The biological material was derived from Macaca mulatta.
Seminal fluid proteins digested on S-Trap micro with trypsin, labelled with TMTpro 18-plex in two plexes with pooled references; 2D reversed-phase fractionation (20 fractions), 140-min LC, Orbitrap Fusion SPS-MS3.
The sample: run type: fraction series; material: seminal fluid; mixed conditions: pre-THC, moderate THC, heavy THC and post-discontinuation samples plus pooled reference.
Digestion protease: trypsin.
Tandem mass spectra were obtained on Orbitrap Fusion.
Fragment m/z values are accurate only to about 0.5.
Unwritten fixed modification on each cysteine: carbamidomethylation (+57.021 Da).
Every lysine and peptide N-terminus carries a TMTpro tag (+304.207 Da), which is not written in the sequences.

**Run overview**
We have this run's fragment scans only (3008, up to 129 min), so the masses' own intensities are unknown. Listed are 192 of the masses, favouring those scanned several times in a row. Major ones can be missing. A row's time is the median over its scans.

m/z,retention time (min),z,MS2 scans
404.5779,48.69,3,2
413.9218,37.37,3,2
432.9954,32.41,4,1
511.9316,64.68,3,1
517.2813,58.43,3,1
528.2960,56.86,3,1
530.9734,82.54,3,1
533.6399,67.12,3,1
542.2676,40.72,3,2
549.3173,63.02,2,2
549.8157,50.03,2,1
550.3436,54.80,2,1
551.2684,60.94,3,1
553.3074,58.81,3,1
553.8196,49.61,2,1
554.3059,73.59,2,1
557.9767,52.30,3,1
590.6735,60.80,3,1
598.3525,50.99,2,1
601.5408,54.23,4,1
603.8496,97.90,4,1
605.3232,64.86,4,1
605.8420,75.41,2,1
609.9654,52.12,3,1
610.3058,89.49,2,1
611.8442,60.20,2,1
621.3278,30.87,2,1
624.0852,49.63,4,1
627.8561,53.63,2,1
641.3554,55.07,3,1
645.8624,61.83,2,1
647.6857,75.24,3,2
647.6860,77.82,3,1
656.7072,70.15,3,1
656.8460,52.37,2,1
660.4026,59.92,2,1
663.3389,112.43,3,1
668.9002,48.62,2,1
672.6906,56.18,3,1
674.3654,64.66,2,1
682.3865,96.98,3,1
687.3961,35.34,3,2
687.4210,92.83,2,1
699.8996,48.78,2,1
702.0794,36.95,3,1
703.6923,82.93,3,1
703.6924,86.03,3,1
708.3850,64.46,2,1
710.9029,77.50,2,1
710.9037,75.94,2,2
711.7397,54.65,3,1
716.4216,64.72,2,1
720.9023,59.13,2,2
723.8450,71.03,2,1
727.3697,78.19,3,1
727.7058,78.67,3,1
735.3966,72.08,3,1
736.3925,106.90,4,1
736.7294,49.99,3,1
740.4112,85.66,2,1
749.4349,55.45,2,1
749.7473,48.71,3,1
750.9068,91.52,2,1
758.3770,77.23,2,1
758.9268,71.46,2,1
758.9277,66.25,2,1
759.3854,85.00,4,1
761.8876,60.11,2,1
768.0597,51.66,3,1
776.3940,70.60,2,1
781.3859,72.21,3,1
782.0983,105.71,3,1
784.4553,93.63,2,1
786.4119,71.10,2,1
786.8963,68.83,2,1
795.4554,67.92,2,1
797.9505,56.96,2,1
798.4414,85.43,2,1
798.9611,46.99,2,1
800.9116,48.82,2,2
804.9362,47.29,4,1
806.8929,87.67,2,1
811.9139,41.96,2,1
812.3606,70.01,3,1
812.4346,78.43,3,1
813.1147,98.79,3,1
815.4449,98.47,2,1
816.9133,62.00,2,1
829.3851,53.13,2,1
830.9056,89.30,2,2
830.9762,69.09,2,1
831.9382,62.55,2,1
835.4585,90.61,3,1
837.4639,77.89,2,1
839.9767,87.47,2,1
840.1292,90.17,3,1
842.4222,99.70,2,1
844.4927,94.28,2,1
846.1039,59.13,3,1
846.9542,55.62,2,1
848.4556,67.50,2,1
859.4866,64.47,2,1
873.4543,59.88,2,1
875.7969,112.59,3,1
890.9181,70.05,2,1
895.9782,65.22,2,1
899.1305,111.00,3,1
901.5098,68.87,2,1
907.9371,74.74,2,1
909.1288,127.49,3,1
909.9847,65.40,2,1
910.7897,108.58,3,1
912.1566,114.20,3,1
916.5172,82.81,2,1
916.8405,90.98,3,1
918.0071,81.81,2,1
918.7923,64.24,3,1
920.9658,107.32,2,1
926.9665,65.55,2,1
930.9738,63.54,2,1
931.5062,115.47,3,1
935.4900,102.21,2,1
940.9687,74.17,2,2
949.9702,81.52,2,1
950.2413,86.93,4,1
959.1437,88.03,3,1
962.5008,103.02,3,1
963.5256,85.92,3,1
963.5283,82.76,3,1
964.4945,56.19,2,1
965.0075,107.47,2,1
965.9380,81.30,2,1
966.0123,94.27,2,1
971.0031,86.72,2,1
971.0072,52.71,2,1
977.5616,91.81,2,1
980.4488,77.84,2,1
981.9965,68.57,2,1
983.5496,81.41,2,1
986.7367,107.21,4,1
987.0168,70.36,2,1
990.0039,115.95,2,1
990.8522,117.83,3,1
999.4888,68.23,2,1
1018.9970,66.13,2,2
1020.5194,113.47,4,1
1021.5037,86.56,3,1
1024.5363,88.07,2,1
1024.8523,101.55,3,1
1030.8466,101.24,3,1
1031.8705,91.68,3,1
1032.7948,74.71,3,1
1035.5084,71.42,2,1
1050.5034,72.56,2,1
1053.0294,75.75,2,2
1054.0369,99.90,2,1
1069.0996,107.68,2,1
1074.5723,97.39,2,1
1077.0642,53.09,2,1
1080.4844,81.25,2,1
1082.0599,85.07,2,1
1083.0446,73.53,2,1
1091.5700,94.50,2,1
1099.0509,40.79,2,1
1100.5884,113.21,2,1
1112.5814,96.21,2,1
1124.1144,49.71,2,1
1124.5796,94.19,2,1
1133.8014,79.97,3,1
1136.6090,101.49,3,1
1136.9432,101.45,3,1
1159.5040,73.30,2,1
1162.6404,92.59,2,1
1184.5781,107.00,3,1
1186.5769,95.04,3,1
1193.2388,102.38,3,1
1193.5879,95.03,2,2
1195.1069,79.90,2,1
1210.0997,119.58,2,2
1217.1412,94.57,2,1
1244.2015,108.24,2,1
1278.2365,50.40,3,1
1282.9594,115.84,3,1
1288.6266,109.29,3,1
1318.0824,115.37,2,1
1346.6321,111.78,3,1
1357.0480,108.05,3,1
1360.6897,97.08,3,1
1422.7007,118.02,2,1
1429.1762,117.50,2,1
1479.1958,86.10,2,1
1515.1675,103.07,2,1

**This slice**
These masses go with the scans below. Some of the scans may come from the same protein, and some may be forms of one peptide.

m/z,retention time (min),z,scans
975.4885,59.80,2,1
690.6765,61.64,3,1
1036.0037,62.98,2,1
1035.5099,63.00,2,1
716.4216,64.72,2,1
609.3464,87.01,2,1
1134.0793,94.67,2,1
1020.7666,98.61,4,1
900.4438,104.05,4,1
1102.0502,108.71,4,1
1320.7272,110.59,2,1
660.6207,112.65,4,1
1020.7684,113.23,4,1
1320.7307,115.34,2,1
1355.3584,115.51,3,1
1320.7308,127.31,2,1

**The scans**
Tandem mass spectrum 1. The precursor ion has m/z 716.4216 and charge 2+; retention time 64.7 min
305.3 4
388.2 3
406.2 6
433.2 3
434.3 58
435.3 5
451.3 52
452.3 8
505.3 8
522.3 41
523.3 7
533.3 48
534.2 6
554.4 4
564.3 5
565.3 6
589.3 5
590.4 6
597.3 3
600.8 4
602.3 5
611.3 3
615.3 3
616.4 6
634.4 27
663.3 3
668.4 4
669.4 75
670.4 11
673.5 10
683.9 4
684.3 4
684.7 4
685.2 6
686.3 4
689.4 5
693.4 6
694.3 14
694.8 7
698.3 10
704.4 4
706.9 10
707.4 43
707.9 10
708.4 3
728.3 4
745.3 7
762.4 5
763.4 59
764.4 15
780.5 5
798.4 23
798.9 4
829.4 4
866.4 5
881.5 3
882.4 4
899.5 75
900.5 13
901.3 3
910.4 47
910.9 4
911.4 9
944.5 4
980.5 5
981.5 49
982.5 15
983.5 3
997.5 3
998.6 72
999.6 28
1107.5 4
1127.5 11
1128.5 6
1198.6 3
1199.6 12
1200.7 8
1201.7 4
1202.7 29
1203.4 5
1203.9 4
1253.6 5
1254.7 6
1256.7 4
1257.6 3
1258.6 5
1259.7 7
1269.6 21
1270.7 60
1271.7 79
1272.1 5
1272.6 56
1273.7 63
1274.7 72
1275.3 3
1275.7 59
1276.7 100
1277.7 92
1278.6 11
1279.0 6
Likeliest peptide: EVTEFAK 0.99
Source protein: Albumin (ALB, Q28522)
Peak annotations: 406.2 (a1); 434.3 (b1); 435.3 (b1 iso1); 451.3 (y1); 452.3 (y1 iso1); 505.3 (a2 or y2-NH3); 522.3 (y2); 523.3 (y2 iso1); 533.3 (b2); 534.2 (b2 iso1); 616.4 (b3-H2O); 634.4 (b3); 669.4 (y3); 670.4 (y3 iso1); 707.4 (precursor-H2O(2+)); 745.3 (b4-H2O); 763.4 (b4); 764.4 (b4 iso1); 780.5 (y4-H2O); 798.4 (y4); 881.5 (y5-H2O); 899.5 (y5); 900.5 (y5 iso1); 910.4 (b5); 980.5 (y6-H2O); 981.5 (b6); 982.5 (b6 iso1); 998.6 (y6); 999.6 (y6 iso1)

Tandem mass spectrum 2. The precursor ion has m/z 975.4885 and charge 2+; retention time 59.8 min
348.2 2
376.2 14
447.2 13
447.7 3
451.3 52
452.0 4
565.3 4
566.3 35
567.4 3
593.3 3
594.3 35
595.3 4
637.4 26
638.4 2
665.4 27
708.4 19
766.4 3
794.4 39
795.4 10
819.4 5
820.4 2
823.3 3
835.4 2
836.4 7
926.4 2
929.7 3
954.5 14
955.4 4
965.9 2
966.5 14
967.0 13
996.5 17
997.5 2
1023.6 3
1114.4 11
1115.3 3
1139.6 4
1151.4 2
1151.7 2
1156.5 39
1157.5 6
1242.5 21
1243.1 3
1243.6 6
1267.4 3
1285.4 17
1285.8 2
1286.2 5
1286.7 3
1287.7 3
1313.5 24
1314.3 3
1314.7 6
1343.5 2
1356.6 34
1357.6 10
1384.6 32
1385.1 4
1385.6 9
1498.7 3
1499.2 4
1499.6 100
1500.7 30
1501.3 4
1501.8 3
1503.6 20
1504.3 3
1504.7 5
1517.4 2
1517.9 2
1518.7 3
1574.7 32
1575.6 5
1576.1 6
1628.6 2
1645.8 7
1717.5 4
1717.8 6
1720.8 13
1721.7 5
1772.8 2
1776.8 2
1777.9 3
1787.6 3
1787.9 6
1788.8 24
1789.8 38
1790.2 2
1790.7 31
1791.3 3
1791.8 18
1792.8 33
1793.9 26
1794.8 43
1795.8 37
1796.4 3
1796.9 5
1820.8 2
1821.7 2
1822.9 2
Likeliest peptide: AAFAECCQAADK 0.99
Source protein: Albumin (ALB, Q28522)
Peak annotations: 348.2 (a1); 376.2 (b1); 447.2 (b2); 451.3 (y1); 566.3 (y2 or a3); 594.3 (b3); 595.3 (b3 iso1); 637.4 (y3); 638.4 (y3 iso1); 665.4 (b4); 708.4 (y4); 766.4 (a5); 794.4 (b5); 795.4 (b5 iso1); 819.4 (y5-NH3); 820.4 (y5-NH3 iso1); 836.4 (y5); 926.4 (a6); 954.5 (b6); 955.4 (b6 iso1); 966.5 (precursor-H2O(2+)); 996.5 (y6); 997.5 (y6 iso1); 1114.4 (b7); 1115.3 (b7 iso1); 1139.6 (y7-NH3); 1156.5 (y7); 1157.5 (y7 iso1); 1242.5 (b8); 1285.4 (y8); 1313.5 (b9); 1356.6 (y9); 1357.6 (y9 iso1); 1384.6 (b10); 1499.6 (b11); 1500.7 (b11 iso1); 1503.6 (y10); 1574.7 (y11); 1575.6 (y11 iso1)

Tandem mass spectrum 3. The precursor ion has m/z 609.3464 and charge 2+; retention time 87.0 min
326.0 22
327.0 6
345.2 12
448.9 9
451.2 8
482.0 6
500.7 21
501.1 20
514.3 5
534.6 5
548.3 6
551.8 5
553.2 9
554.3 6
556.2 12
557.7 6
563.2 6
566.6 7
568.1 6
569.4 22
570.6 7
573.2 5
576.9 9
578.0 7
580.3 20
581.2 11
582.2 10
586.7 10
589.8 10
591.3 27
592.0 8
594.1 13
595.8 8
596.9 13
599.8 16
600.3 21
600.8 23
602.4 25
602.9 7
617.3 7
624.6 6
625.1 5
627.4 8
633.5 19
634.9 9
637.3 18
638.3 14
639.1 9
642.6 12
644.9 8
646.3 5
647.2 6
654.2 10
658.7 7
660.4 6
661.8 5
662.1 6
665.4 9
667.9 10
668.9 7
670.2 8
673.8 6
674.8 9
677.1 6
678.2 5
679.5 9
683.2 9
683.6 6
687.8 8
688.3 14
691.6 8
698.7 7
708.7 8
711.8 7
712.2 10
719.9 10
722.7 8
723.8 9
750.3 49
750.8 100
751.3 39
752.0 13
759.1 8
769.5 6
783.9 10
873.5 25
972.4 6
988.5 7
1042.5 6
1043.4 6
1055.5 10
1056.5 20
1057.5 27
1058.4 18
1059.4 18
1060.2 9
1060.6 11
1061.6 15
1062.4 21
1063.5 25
Likeliest peptide: YLYEVAR 0.90
Source protein: Albumin (ALB, Q28522)
Peak annotations: 345.2 (y3); 563.2 (b2-H2O); 600.3 (precursor-H2O(2+)); 637.3 (y5); 750.8 (y6); 873.5 (b4); 972.4 (b5); 1043.4 (b6)

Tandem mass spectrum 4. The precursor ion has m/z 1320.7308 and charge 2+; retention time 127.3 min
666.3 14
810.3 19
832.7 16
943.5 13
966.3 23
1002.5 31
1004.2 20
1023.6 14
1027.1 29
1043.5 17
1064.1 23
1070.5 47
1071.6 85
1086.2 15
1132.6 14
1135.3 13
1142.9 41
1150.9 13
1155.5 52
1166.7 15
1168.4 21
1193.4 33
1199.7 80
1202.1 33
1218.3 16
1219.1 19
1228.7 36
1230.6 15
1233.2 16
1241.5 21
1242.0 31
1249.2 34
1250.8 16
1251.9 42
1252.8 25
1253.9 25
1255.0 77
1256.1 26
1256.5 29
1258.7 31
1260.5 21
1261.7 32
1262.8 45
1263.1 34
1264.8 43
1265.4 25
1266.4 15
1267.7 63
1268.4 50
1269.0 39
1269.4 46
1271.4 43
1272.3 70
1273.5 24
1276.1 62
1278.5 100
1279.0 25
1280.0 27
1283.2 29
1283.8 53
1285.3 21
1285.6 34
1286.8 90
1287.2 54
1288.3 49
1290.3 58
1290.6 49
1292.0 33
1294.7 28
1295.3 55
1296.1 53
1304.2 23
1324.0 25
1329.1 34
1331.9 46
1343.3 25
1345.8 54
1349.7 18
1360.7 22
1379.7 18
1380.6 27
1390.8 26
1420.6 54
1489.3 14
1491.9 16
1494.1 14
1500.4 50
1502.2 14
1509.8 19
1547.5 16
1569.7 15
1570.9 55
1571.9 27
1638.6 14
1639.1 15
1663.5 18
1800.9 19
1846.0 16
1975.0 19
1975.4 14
Likeliest peptide: not identified

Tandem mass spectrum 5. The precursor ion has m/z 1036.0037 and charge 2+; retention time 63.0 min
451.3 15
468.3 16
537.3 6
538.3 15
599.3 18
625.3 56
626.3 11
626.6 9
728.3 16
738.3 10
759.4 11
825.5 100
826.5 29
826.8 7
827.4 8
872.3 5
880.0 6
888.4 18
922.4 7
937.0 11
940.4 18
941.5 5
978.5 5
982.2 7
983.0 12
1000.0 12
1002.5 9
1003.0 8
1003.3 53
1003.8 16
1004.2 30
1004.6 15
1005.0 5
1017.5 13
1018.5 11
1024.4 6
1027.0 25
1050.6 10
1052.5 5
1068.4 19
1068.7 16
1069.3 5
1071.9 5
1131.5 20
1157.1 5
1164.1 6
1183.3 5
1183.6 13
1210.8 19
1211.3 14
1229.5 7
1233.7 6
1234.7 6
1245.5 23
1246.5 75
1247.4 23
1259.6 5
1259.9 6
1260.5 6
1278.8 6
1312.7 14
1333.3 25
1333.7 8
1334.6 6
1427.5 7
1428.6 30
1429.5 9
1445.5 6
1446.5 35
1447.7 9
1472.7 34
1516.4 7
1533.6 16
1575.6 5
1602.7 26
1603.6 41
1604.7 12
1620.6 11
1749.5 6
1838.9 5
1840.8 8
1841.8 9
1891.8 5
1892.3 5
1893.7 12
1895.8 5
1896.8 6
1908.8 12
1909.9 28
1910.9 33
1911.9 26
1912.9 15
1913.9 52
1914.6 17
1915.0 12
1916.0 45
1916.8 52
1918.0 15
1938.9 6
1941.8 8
Likeliest peptide: YMCEN[Deamidated]QDSISSK 0.95
Source protein: Albumin (ALB, Q28522)
Peak annotations: 451.3 (y1); 468.3 (b1); 538.3 (y2); 599.3 (b2); 625.3 (y3); 626.3 (y3 iso1); 738.3 (y4); 759.4 (b3); 825.5 (y5); 826.5 (y5 iso1); 888.4 (b4); 922.4 (y6-H2O); 940.4 (y6); 941.5 (y6 iso1); 1003.3 (b5); 1027.0 (precursor-H2O(2+)); 1050.6 (y7-H2O); 1131.5 (b6); 1183.6 (y8); 1229.5 (b7-NH3); 1246.5 (b7); 1247.4 (b7 iso1); 1312.7 (y9); 1428.6 (b9-H2O); 1429.5 (b9-H2O iso1); 1446.5 (b9); 1447.7 (b9 iso1); 1472.7 (y10); 1533.6 (b10); 1602.7 (b11-H2O); 1603.6 (y11); 1604.7 (y11 iso1); 1620.6 (b11)

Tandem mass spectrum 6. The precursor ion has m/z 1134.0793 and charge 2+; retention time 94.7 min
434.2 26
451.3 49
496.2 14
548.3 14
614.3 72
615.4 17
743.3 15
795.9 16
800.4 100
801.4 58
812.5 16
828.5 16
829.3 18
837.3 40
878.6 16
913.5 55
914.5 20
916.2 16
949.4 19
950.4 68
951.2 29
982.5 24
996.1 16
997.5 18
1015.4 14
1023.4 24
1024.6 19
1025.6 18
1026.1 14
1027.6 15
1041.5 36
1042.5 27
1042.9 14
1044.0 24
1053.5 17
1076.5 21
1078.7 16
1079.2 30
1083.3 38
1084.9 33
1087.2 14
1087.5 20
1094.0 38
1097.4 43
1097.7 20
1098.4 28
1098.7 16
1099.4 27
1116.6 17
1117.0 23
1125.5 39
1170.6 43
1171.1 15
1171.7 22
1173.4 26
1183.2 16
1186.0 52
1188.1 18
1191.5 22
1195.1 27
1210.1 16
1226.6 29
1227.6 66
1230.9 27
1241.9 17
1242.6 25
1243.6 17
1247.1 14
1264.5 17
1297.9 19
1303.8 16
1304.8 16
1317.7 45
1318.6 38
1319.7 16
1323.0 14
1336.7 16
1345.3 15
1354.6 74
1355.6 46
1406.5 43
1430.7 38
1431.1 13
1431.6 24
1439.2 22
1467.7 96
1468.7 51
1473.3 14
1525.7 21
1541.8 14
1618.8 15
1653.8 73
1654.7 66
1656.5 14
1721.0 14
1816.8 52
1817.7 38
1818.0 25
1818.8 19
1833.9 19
Likeliest peptide: Q[Deamidated]NCELFEQLGEYK 0.95
Source protein: Albumin (ALB, Q28522)
Peak annotations: 434.2 (b1); 451.3 (y1); 548.3 (b2); 614.3 (y2); 615.4 (y2 iso1); 743.3 (y3); 800.4 (y4); 801.4 (y4 iso1); 837.3 (b4); 913.5 (y5); 914.5 (y5 iso1); 950.4 (b5); 1041.5 (y6); 1042.5 (y6 iso1); 1097.4 (b6); 1125.5 (precursor-H2O(2+)); 1170.6 (y7); 1226.6 (b7); 1317.7 (y8); 1318.6 (y8 iso1); 1354.6 (b8); 1355.6 (b8 iso1); 1430.7 (y9); 1467.7 (b9); 1468.7 (b9 iso1); 1541.8 (y10-H2O); 1653.8 (b11); 1654.7 (b11 iso1); 1816.8 (b12); 1817.7 (b12 iso1); 1833.9 (y12)

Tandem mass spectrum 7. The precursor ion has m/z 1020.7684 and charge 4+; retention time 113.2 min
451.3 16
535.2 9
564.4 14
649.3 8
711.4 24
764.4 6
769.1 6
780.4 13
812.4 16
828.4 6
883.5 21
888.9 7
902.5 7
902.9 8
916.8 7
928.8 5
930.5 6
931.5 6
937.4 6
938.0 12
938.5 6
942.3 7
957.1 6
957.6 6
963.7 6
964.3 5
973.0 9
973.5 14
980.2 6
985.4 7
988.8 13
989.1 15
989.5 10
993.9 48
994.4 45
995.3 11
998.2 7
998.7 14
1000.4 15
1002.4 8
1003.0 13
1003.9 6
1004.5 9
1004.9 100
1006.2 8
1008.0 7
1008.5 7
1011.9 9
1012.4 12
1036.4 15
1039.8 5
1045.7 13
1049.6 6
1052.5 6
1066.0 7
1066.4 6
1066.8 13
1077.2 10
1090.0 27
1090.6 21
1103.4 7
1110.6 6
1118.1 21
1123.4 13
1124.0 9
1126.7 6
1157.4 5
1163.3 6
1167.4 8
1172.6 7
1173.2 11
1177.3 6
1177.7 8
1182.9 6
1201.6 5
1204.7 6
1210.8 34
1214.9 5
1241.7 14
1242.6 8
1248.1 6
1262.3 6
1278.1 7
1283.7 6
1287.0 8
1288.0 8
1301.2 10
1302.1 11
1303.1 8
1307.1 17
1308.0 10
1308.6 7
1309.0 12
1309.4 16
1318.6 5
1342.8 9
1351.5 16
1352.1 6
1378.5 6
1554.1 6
Likeliest peptide: DDNPNLPPLVRPEVDVM[Oxidation]CTAFHDNEATFLK picked at isotope +1 0.35; or DDNPN[Deamidated]LPPLVRPEVDVM[Oxidation]CTAFHDNEATFLK 0.25; or DDNPNLPPLVR[Deamidated]PEVDVM[Oxidation]CTAFHDNEATFLK 0.10; or DDN[Deamidated]PNLPPLVRPEVDVM[Oxidation]CTAFHDNEATFLK 0.05; or other 0.25
Source protein: Albumin (ALB, Q28522), if the peptide is right
Peak annotations under the best match: 451.3 (y1); 535.2 (b2); 564.4 (y2); 649.3 (b3); 711.4 (y3); 812.4 (y4); 883.5 (y5); 973.5 (b6); 988.8 (b15(2+)); 1003.0 (y14(2+)); 1036.4 (y24(3+)); 1090.0 (b26(3+)); 1126.7 (y7); 1241.7 (y8); 1242.6 (y8 iso1)

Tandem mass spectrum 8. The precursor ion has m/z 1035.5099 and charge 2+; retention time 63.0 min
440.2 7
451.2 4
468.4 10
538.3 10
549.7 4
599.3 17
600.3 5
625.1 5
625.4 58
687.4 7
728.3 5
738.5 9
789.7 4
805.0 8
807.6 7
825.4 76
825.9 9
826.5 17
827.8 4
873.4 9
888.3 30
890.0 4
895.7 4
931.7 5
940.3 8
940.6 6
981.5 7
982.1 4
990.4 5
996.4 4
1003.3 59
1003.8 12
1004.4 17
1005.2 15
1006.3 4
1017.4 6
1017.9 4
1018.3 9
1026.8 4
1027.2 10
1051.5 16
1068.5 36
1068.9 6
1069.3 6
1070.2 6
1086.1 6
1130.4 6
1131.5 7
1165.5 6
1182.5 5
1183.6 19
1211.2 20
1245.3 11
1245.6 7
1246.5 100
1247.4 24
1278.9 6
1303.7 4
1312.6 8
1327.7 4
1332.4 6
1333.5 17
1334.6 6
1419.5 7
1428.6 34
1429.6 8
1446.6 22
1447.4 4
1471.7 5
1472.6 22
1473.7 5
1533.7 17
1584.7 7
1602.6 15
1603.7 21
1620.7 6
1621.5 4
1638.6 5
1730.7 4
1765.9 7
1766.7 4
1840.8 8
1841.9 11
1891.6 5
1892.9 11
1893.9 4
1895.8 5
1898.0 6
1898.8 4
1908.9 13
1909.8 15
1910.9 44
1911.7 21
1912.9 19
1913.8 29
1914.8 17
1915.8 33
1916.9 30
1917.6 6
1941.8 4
Relative to scan 5, the neutral mass is about 0.99 Da lighter. Shared peaks include scan 5's b1, b2, b4, y1, y2, y3, y4 and y5.
Likeliest peptide: YMCENQDSISSK 0.99
Source protein: Albumin (ALB, Q28522)
Peak annotations: 440.2 (a1); 451.2 (y1); 468.4 (b1); 538.3 (y2); 599.3 (b2); 600.3 (b2 iso1); 625.4 (y3); 738.5 (y4); 825.4 (y5); 888.3 (b4); 1027.2 (precursor-NH3(2+)); 1051.5 (y7-NH3); 1068.5 (y7); 1130.4 (b6); 1165.5 (y8-NH3); 1182.5 (y8); 1245.6 (b7); 1332.4 (b8); 1428.6 (b9-NH3); 1429.6 (b9-NH3 iso1); 1471.7 (y10); 1584.7 (y11-H2O); 1602.6 (y11 or b11-NH3)

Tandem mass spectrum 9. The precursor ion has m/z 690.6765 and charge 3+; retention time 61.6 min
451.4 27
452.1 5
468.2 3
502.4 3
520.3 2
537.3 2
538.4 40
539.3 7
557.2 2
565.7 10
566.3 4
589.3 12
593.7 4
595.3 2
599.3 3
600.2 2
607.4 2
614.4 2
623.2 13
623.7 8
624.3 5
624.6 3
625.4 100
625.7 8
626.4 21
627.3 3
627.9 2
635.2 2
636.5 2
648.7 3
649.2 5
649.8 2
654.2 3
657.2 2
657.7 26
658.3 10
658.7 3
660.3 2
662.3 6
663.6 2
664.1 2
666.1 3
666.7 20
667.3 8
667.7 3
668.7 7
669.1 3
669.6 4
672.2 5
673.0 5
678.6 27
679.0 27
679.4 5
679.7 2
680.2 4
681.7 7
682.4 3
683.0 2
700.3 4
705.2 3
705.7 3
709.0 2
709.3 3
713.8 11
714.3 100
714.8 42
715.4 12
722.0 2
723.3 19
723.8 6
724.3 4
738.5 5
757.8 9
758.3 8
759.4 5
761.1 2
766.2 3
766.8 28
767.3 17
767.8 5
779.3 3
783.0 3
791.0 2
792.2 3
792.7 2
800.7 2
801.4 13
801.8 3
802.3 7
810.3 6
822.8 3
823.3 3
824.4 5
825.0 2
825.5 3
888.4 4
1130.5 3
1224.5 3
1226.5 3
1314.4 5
The same neutral mass as scan 8, in a different charge state. The peaks in common include that scan's b1, b2, b4, b6, y1, y2, y3 and y4.
Likeliest peptide: YMCENQDSISSK 0.99
Source protein: Albumin (ALB, Q28522)
Peak annotations: 451.4 (y1); 468.2 (b1); 538.4 (y2); 539.3 (y2 iso1); 565.7 (b6(2+)); 599.3 (b2); 623.2 (b7(2+)); 625.4 (y3); 657.7 (b8-H2O(2+)); 666.7 (b8(2+)); 714.3 (b9-H2O(2+)); 723.3 (b9(2+)); 738.5 (y4); 757.8 (b10-H2O(2+)); 766.8 (b10(2+)); 801.4 (b11-H2O(2+)); 888.4 (b4); 1130.5 (b6)

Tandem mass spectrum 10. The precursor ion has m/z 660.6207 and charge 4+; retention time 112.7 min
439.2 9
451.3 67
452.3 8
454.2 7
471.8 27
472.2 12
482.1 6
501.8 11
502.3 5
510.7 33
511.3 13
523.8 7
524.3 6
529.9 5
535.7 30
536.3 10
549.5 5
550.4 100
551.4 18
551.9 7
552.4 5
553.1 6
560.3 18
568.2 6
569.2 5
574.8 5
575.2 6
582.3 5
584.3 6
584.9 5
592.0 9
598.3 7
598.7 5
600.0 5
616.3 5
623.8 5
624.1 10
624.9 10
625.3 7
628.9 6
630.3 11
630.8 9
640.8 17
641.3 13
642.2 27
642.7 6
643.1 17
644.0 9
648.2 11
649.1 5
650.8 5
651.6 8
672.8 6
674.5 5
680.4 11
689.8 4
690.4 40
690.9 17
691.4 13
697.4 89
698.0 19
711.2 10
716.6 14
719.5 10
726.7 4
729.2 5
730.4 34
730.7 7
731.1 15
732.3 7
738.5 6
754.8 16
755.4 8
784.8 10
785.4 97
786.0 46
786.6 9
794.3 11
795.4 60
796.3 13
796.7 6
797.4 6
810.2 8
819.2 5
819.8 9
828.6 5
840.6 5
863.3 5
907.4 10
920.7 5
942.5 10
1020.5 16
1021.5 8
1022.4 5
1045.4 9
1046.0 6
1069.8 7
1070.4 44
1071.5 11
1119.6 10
Likeliest peptide: VFDEFQPLVEEPQNLVK 0.99
Source protein: Albumin (ALB, Q28522)
Peak annotations: 451.3 (y1); 452.3 (y1 iso1); 501.8 (y6(2+)); 550.4 (y2); 630.8 (y8(2+)); 640.8 (b8(2+)); 680.4 (y9(2+)); 690.4 (b9(2+)); 754.8 (b10(2+)); 785.4 (y11(2+)); 795.4 (b4); 796.3 (b4 iso1); 942.5 (b5); 1045.4 (b15(2+) or y15(2+)); 1070.4 (b6); 1071.5 (b6 iso1)

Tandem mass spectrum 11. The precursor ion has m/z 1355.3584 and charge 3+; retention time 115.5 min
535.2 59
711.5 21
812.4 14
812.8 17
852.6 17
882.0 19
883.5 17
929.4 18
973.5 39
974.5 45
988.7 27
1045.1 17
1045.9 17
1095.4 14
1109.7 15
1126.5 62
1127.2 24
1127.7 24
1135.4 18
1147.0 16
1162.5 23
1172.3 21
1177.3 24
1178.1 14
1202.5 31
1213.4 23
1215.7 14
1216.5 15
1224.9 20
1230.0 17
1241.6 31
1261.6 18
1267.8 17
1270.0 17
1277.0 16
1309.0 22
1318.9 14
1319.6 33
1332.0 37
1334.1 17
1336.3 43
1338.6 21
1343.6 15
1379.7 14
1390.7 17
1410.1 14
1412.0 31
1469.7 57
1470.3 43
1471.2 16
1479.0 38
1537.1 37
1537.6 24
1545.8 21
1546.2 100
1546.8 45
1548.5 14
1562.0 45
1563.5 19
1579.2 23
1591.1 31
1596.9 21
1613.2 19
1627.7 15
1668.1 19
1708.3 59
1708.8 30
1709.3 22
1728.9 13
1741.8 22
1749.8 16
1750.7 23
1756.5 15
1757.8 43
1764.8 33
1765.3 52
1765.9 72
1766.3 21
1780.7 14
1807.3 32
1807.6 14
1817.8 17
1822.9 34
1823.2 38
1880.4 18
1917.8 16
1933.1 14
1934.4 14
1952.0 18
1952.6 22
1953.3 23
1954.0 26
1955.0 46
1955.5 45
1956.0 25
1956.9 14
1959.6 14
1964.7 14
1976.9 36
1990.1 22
Likeliest peptide: DDNPN[Deamidated]LPPLVRPEVDVMCTAFHDNEATFLK 0.45; or DDN[Deamidated]PNLPPLVRPEVDVMCTAFHDNEATFLK 0.35; or other 0.20
Source protein: Albumin (ALB, Q28522), if the peptide is right
Peak annotations under the best match: 535.2 (b2); 711.5 (y3); 812.4 (y4); 882.0 (b13(2+)); 883.5 (y5); 929.4 (y13(2+)); 974.5 (b6); 1109.7 (y7-NH3); 1126.5 (y7); 1216.5 (y18(2+)); 1241.6 (y8); 1270.0 (b20(2+)); 1343.6 (b21(2+)); 1412.0 (b22(2+)); 1469.7 (b23(2+)); 1546.2 (y24(2+)); 1591.1 (b25(2+)); 1596.9 (y11); 1708.3 (y27(2+)); 1750.7 (b28(2+)); 1765.9 (y28(2+)); 1807.3 (b29(2+)); 1823.2 (y29(2+)); 1976.9 (b15)

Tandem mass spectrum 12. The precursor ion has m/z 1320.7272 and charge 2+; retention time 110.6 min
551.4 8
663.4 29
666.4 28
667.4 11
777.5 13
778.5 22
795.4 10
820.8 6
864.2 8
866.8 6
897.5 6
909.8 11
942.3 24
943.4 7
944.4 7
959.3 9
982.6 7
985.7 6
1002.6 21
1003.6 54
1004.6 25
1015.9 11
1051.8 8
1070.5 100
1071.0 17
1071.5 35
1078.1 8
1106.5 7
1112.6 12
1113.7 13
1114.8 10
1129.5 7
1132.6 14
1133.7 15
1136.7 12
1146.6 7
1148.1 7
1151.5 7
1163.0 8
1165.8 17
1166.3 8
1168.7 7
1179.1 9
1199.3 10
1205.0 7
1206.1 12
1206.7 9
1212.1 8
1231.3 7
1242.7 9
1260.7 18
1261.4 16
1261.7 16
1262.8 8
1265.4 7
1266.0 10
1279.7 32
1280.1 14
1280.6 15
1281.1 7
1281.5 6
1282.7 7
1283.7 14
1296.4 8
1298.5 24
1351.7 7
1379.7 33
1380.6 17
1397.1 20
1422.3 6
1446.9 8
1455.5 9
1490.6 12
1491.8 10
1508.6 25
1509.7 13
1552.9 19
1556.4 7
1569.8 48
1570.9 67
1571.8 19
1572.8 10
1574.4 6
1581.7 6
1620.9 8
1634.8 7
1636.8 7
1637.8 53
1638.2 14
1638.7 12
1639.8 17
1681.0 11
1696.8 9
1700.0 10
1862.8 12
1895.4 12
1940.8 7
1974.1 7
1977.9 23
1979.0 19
Relative to scan 10, the neutral mass is about 0.99 Da heavier. Recurring here: scan 10's b4, b5 and b6.
Likeliest peptide: VFDEFQPLVEEPQN[Deamidated]LVK 0.85; or VFDEFQPLVEEPQ[Deamidated]NLVK 0.10
Source protein: Albumin (ALB, Q28522)
Peak annotations under the best match: 551.4 (b2); 663.4 (y3); 666.4 (b3); 667.4 (b3 iso1); 778.5 (y4); 795.4 (b4); 942.3 (b5); 943.4 (b5 iso1); 985.7 (y6-H2O); 1003.6 (y6); 1004.6 (y6 iso1); 1070.5 (b6); 1132.6 (y7); 1351.7 (a9); 1379.7 (b9); 1380.6 (b9 iso1); 1508.6 (b10); 1509.7 (b10 iso1); 1552.9 (y11-H2O); 1570.9 (y11); 1571.8 (y11 iso1); 1620.9 (b11-NH3); 1637.8 (b11); 1862.8 (b13); 1977.9 (b14); 1979.0 (b14 iso1)

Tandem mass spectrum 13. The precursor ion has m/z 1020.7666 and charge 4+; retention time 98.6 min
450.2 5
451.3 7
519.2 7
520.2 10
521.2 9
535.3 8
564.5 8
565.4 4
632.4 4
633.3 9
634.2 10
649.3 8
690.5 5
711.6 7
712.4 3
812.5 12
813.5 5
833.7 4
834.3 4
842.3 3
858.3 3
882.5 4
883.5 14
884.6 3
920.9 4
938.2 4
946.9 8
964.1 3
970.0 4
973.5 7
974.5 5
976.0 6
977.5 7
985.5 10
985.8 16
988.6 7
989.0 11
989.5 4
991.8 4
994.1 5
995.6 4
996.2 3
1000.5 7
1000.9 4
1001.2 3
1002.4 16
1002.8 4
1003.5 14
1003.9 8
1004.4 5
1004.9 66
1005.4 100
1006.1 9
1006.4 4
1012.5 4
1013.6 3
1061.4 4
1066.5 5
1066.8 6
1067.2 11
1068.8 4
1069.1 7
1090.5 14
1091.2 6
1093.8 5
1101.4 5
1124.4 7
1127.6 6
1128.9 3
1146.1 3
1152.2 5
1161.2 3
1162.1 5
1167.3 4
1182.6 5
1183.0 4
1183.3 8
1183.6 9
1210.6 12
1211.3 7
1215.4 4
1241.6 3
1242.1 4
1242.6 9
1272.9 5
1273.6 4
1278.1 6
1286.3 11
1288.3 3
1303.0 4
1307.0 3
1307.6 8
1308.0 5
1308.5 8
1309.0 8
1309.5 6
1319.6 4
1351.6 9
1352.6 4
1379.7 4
Likeliest peptide: DDNPNLPPLVRPEVDVM[Oxidation]CTAFHDN[Deamidated]EATFLK 0.85; or other 0.15
Source protein: Albumin (ALB, Q28522)
Peak annotations: 451.3 (y1); 535.3 (b2); 649.3 (b3); 711.6 (y3); 812.5 (y4); 813.5 (y4 iso1); 883.5 (y5); 884.6 (y5 iso1); 946.9 (b22(3+)); 973.5 (b6); 974.5 (b6 iso1); 985.5 (b23(3+)); 989.0 (b15(2+)); 1012.5 (y6); 1013.6 (y6 iso1); 1090.5 (b26(3+)); 1127.6 (y7); 1210.6 (b29(3+)); 1242.6 (y8)

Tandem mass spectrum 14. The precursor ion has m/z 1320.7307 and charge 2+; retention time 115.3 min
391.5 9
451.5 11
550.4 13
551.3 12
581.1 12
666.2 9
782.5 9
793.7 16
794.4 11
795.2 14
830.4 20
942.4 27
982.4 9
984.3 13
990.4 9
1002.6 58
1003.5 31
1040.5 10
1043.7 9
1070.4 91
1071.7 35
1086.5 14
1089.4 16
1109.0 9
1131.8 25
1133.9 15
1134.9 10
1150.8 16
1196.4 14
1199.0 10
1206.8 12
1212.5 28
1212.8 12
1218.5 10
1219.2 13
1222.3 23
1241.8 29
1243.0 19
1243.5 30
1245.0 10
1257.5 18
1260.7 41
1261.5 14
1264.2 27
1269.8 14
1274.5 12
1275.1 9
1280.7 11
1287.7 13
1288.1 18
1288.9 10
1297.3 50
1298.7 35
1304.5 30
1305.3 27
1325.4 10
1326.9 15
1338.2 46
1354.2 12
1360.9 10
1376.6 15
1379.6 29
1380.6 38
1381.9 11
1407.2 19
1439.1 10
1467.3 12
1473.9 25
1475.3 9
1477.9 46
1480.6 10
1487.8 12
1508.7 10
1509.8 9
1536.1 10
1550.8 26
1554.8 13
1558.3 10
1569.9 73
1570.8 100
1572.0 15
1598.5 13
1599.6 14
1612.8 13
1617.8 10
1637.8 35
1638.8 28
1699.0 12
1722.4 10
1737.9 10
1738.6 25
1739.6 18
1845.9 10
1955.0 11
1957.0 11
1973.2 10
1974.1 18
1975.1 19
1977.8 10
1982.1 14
Likeliest peptide: none found

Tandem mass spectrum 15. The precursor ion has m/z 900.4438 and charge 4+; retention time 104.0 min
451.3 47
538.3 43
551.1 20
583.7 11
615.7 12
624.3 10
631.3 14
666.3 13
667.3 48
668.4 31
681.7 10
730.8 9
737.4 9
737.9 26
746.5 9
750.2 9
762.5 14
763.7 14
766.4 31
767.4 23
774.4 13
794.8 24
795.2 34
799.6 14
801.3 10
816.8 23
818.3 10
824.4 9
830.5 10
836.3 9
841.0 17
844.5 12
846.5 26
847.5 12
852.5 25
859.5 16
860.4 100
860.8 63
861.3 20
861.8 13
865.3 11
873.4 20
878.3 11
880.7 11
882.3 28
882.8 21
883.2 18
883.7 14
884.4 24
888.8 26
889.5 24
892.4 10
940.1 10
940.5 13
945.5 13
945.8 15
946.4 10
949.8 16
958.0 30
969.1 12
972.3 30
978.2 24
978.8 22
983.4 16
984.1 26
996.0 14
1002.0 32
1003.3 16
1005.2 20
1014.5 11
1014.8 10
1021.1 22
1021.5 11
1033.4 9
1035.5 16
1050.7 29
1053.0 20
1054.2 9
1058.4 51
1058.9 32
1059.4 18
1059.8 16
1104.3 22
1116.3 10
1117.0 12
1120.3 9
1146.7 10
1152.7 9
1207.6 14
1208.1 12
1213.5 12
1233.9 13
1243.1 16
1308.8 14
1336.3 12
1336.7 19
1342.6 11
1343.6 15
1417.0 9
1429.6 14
Likeliest peptide: SHCLAEVENDEMPADLPSLAADYVESK 0.99
Source protein: Albumin (ALB, Q28522)
Peak annotations: 451.3 (y1); 538.3 (y2); 667.3 (y3); 766.4 (y4); 795.2 (b11(2+)); 860.4 (b12(2+)); 873.4 (b5); 940.5 (y15(2+)); 1002.0 (b15(2+)); 1058.4 (b16(2+)); 1417.0 (b23(2+))

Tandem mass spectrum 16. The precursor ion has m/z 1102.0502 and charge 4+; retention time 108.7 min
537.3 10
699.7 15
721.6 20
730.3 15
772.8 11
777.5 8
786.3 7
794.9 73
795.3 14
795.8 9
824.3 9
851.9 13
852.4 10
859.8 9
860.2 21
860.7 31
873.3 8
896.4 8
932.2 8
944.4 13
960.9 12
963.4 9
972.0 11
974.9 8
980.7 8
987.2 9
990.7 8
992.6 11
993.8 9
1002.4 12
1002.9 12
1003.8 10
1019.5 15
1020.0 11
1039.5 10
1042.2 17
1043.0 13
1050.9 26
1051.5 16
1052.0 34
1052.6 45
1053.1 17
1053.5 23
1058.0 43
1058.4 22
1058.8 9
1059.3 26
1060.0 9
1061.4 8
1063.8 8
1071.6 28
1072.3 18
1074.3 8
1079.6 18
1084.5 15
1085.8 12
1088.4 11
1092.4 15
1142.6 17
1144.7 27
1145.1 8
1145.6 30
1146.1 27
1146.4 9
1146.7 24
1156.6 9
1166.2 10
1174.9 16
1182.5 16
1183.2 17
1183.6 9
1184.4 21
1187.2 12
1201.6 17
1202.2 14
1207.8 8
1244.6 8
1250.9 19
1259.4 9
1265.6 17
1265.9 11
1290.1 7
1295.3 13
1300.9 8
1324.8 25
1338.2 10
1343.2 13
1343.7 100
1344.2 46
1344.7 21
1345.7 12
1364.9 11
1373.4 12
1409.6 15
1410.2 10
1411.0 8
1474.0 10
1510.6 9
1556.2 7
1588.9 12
Compared with scan 15, this peptide measures about 806.43 Da heavier. Recurring here: that scan's b5, b11(2+), b12(2+) and b16(2+). Moved by the same mass, divided by the ion's charge: that scan's y15(2+) to 1343.7 (y19(2+) here).
Likeliest peptide: SHCLAEVENDEMPADLPSLAADYVESKDVCK 0.99
Source protein: Albumin (ALB, Q28522)
Peak annotations: 730.3 (b10(2+)); 794.9 (b11(2+)); 860.7 (b12(2+)); 873.3 (b5); 896.4 (y19(3+)); 944.4 (b14(2+)); 1002.4 (b6); 1058.4 (b16(2+)); 1145.6 (y15(2+)); 1202.2 (y16(2+) or y27(3+)); 1295.3 (y18(2+)); 1343.7 (y19(2+))

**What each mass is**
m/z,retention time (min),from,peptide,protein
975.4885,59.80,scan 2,AAFAECCQAADK,ALB
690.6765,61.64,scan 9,YMCENQDSISSK,ALB
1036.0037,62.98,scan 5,YMCEN[Deamidated]QDSISSK,ALB
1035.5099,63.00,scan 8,YMCENQDSISSK,ALB
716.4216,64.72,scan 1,EVTEFAK,ALB
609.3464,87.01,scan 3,YLYEVAR,ALB
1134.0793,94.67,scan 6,Q[Deamidated]NCELFEQLGEYK,ALB
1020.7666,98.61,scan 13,DDNPNLPPLVRPEVDVM[Oxidation]CTAFHDN[Deamidated]EATFLK,ALB
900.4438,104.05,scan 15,SHCLAEVENDEMPADLPSLAADYVESK,ALB
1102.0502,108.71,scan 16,SHCLAEVENDEMPADLPSLAADYVESKDVCK,ALB
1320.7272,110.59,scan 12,VFDEFQPLVEEPQN[Deamidated]LVK (site uncertain),ALB
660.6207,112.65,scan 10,VFDEFQPLVEEPQNLVK,ALB
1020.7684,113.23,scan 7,DDNPNLPPLVRPEVDVM[Oxidation]CTAFHDNEATFLK picked at isotope +1 (only a guess),"ALB, if the peptide is right"
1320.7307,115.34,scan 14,no label,-
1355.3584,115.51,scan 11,DDNPN[Deamidated]LPPLVRPEVDVMCTAFHDNEATFLK (only a guess),"ALB, if the peptide is right"
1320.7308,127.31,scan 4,no label,-

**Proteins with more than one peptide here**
- Scans 1, 2, 3, 5, 6, 8, 9, 10, 12, 13, 15 and 16: 9 peptides of Albumin (ALB, Q28522). These scans cover residues 61-67, 123-152, 154-160, 179-190, 279-290, 303-333 and 389-418 of its 600 residues. Scans 7 and 11 may belong here too.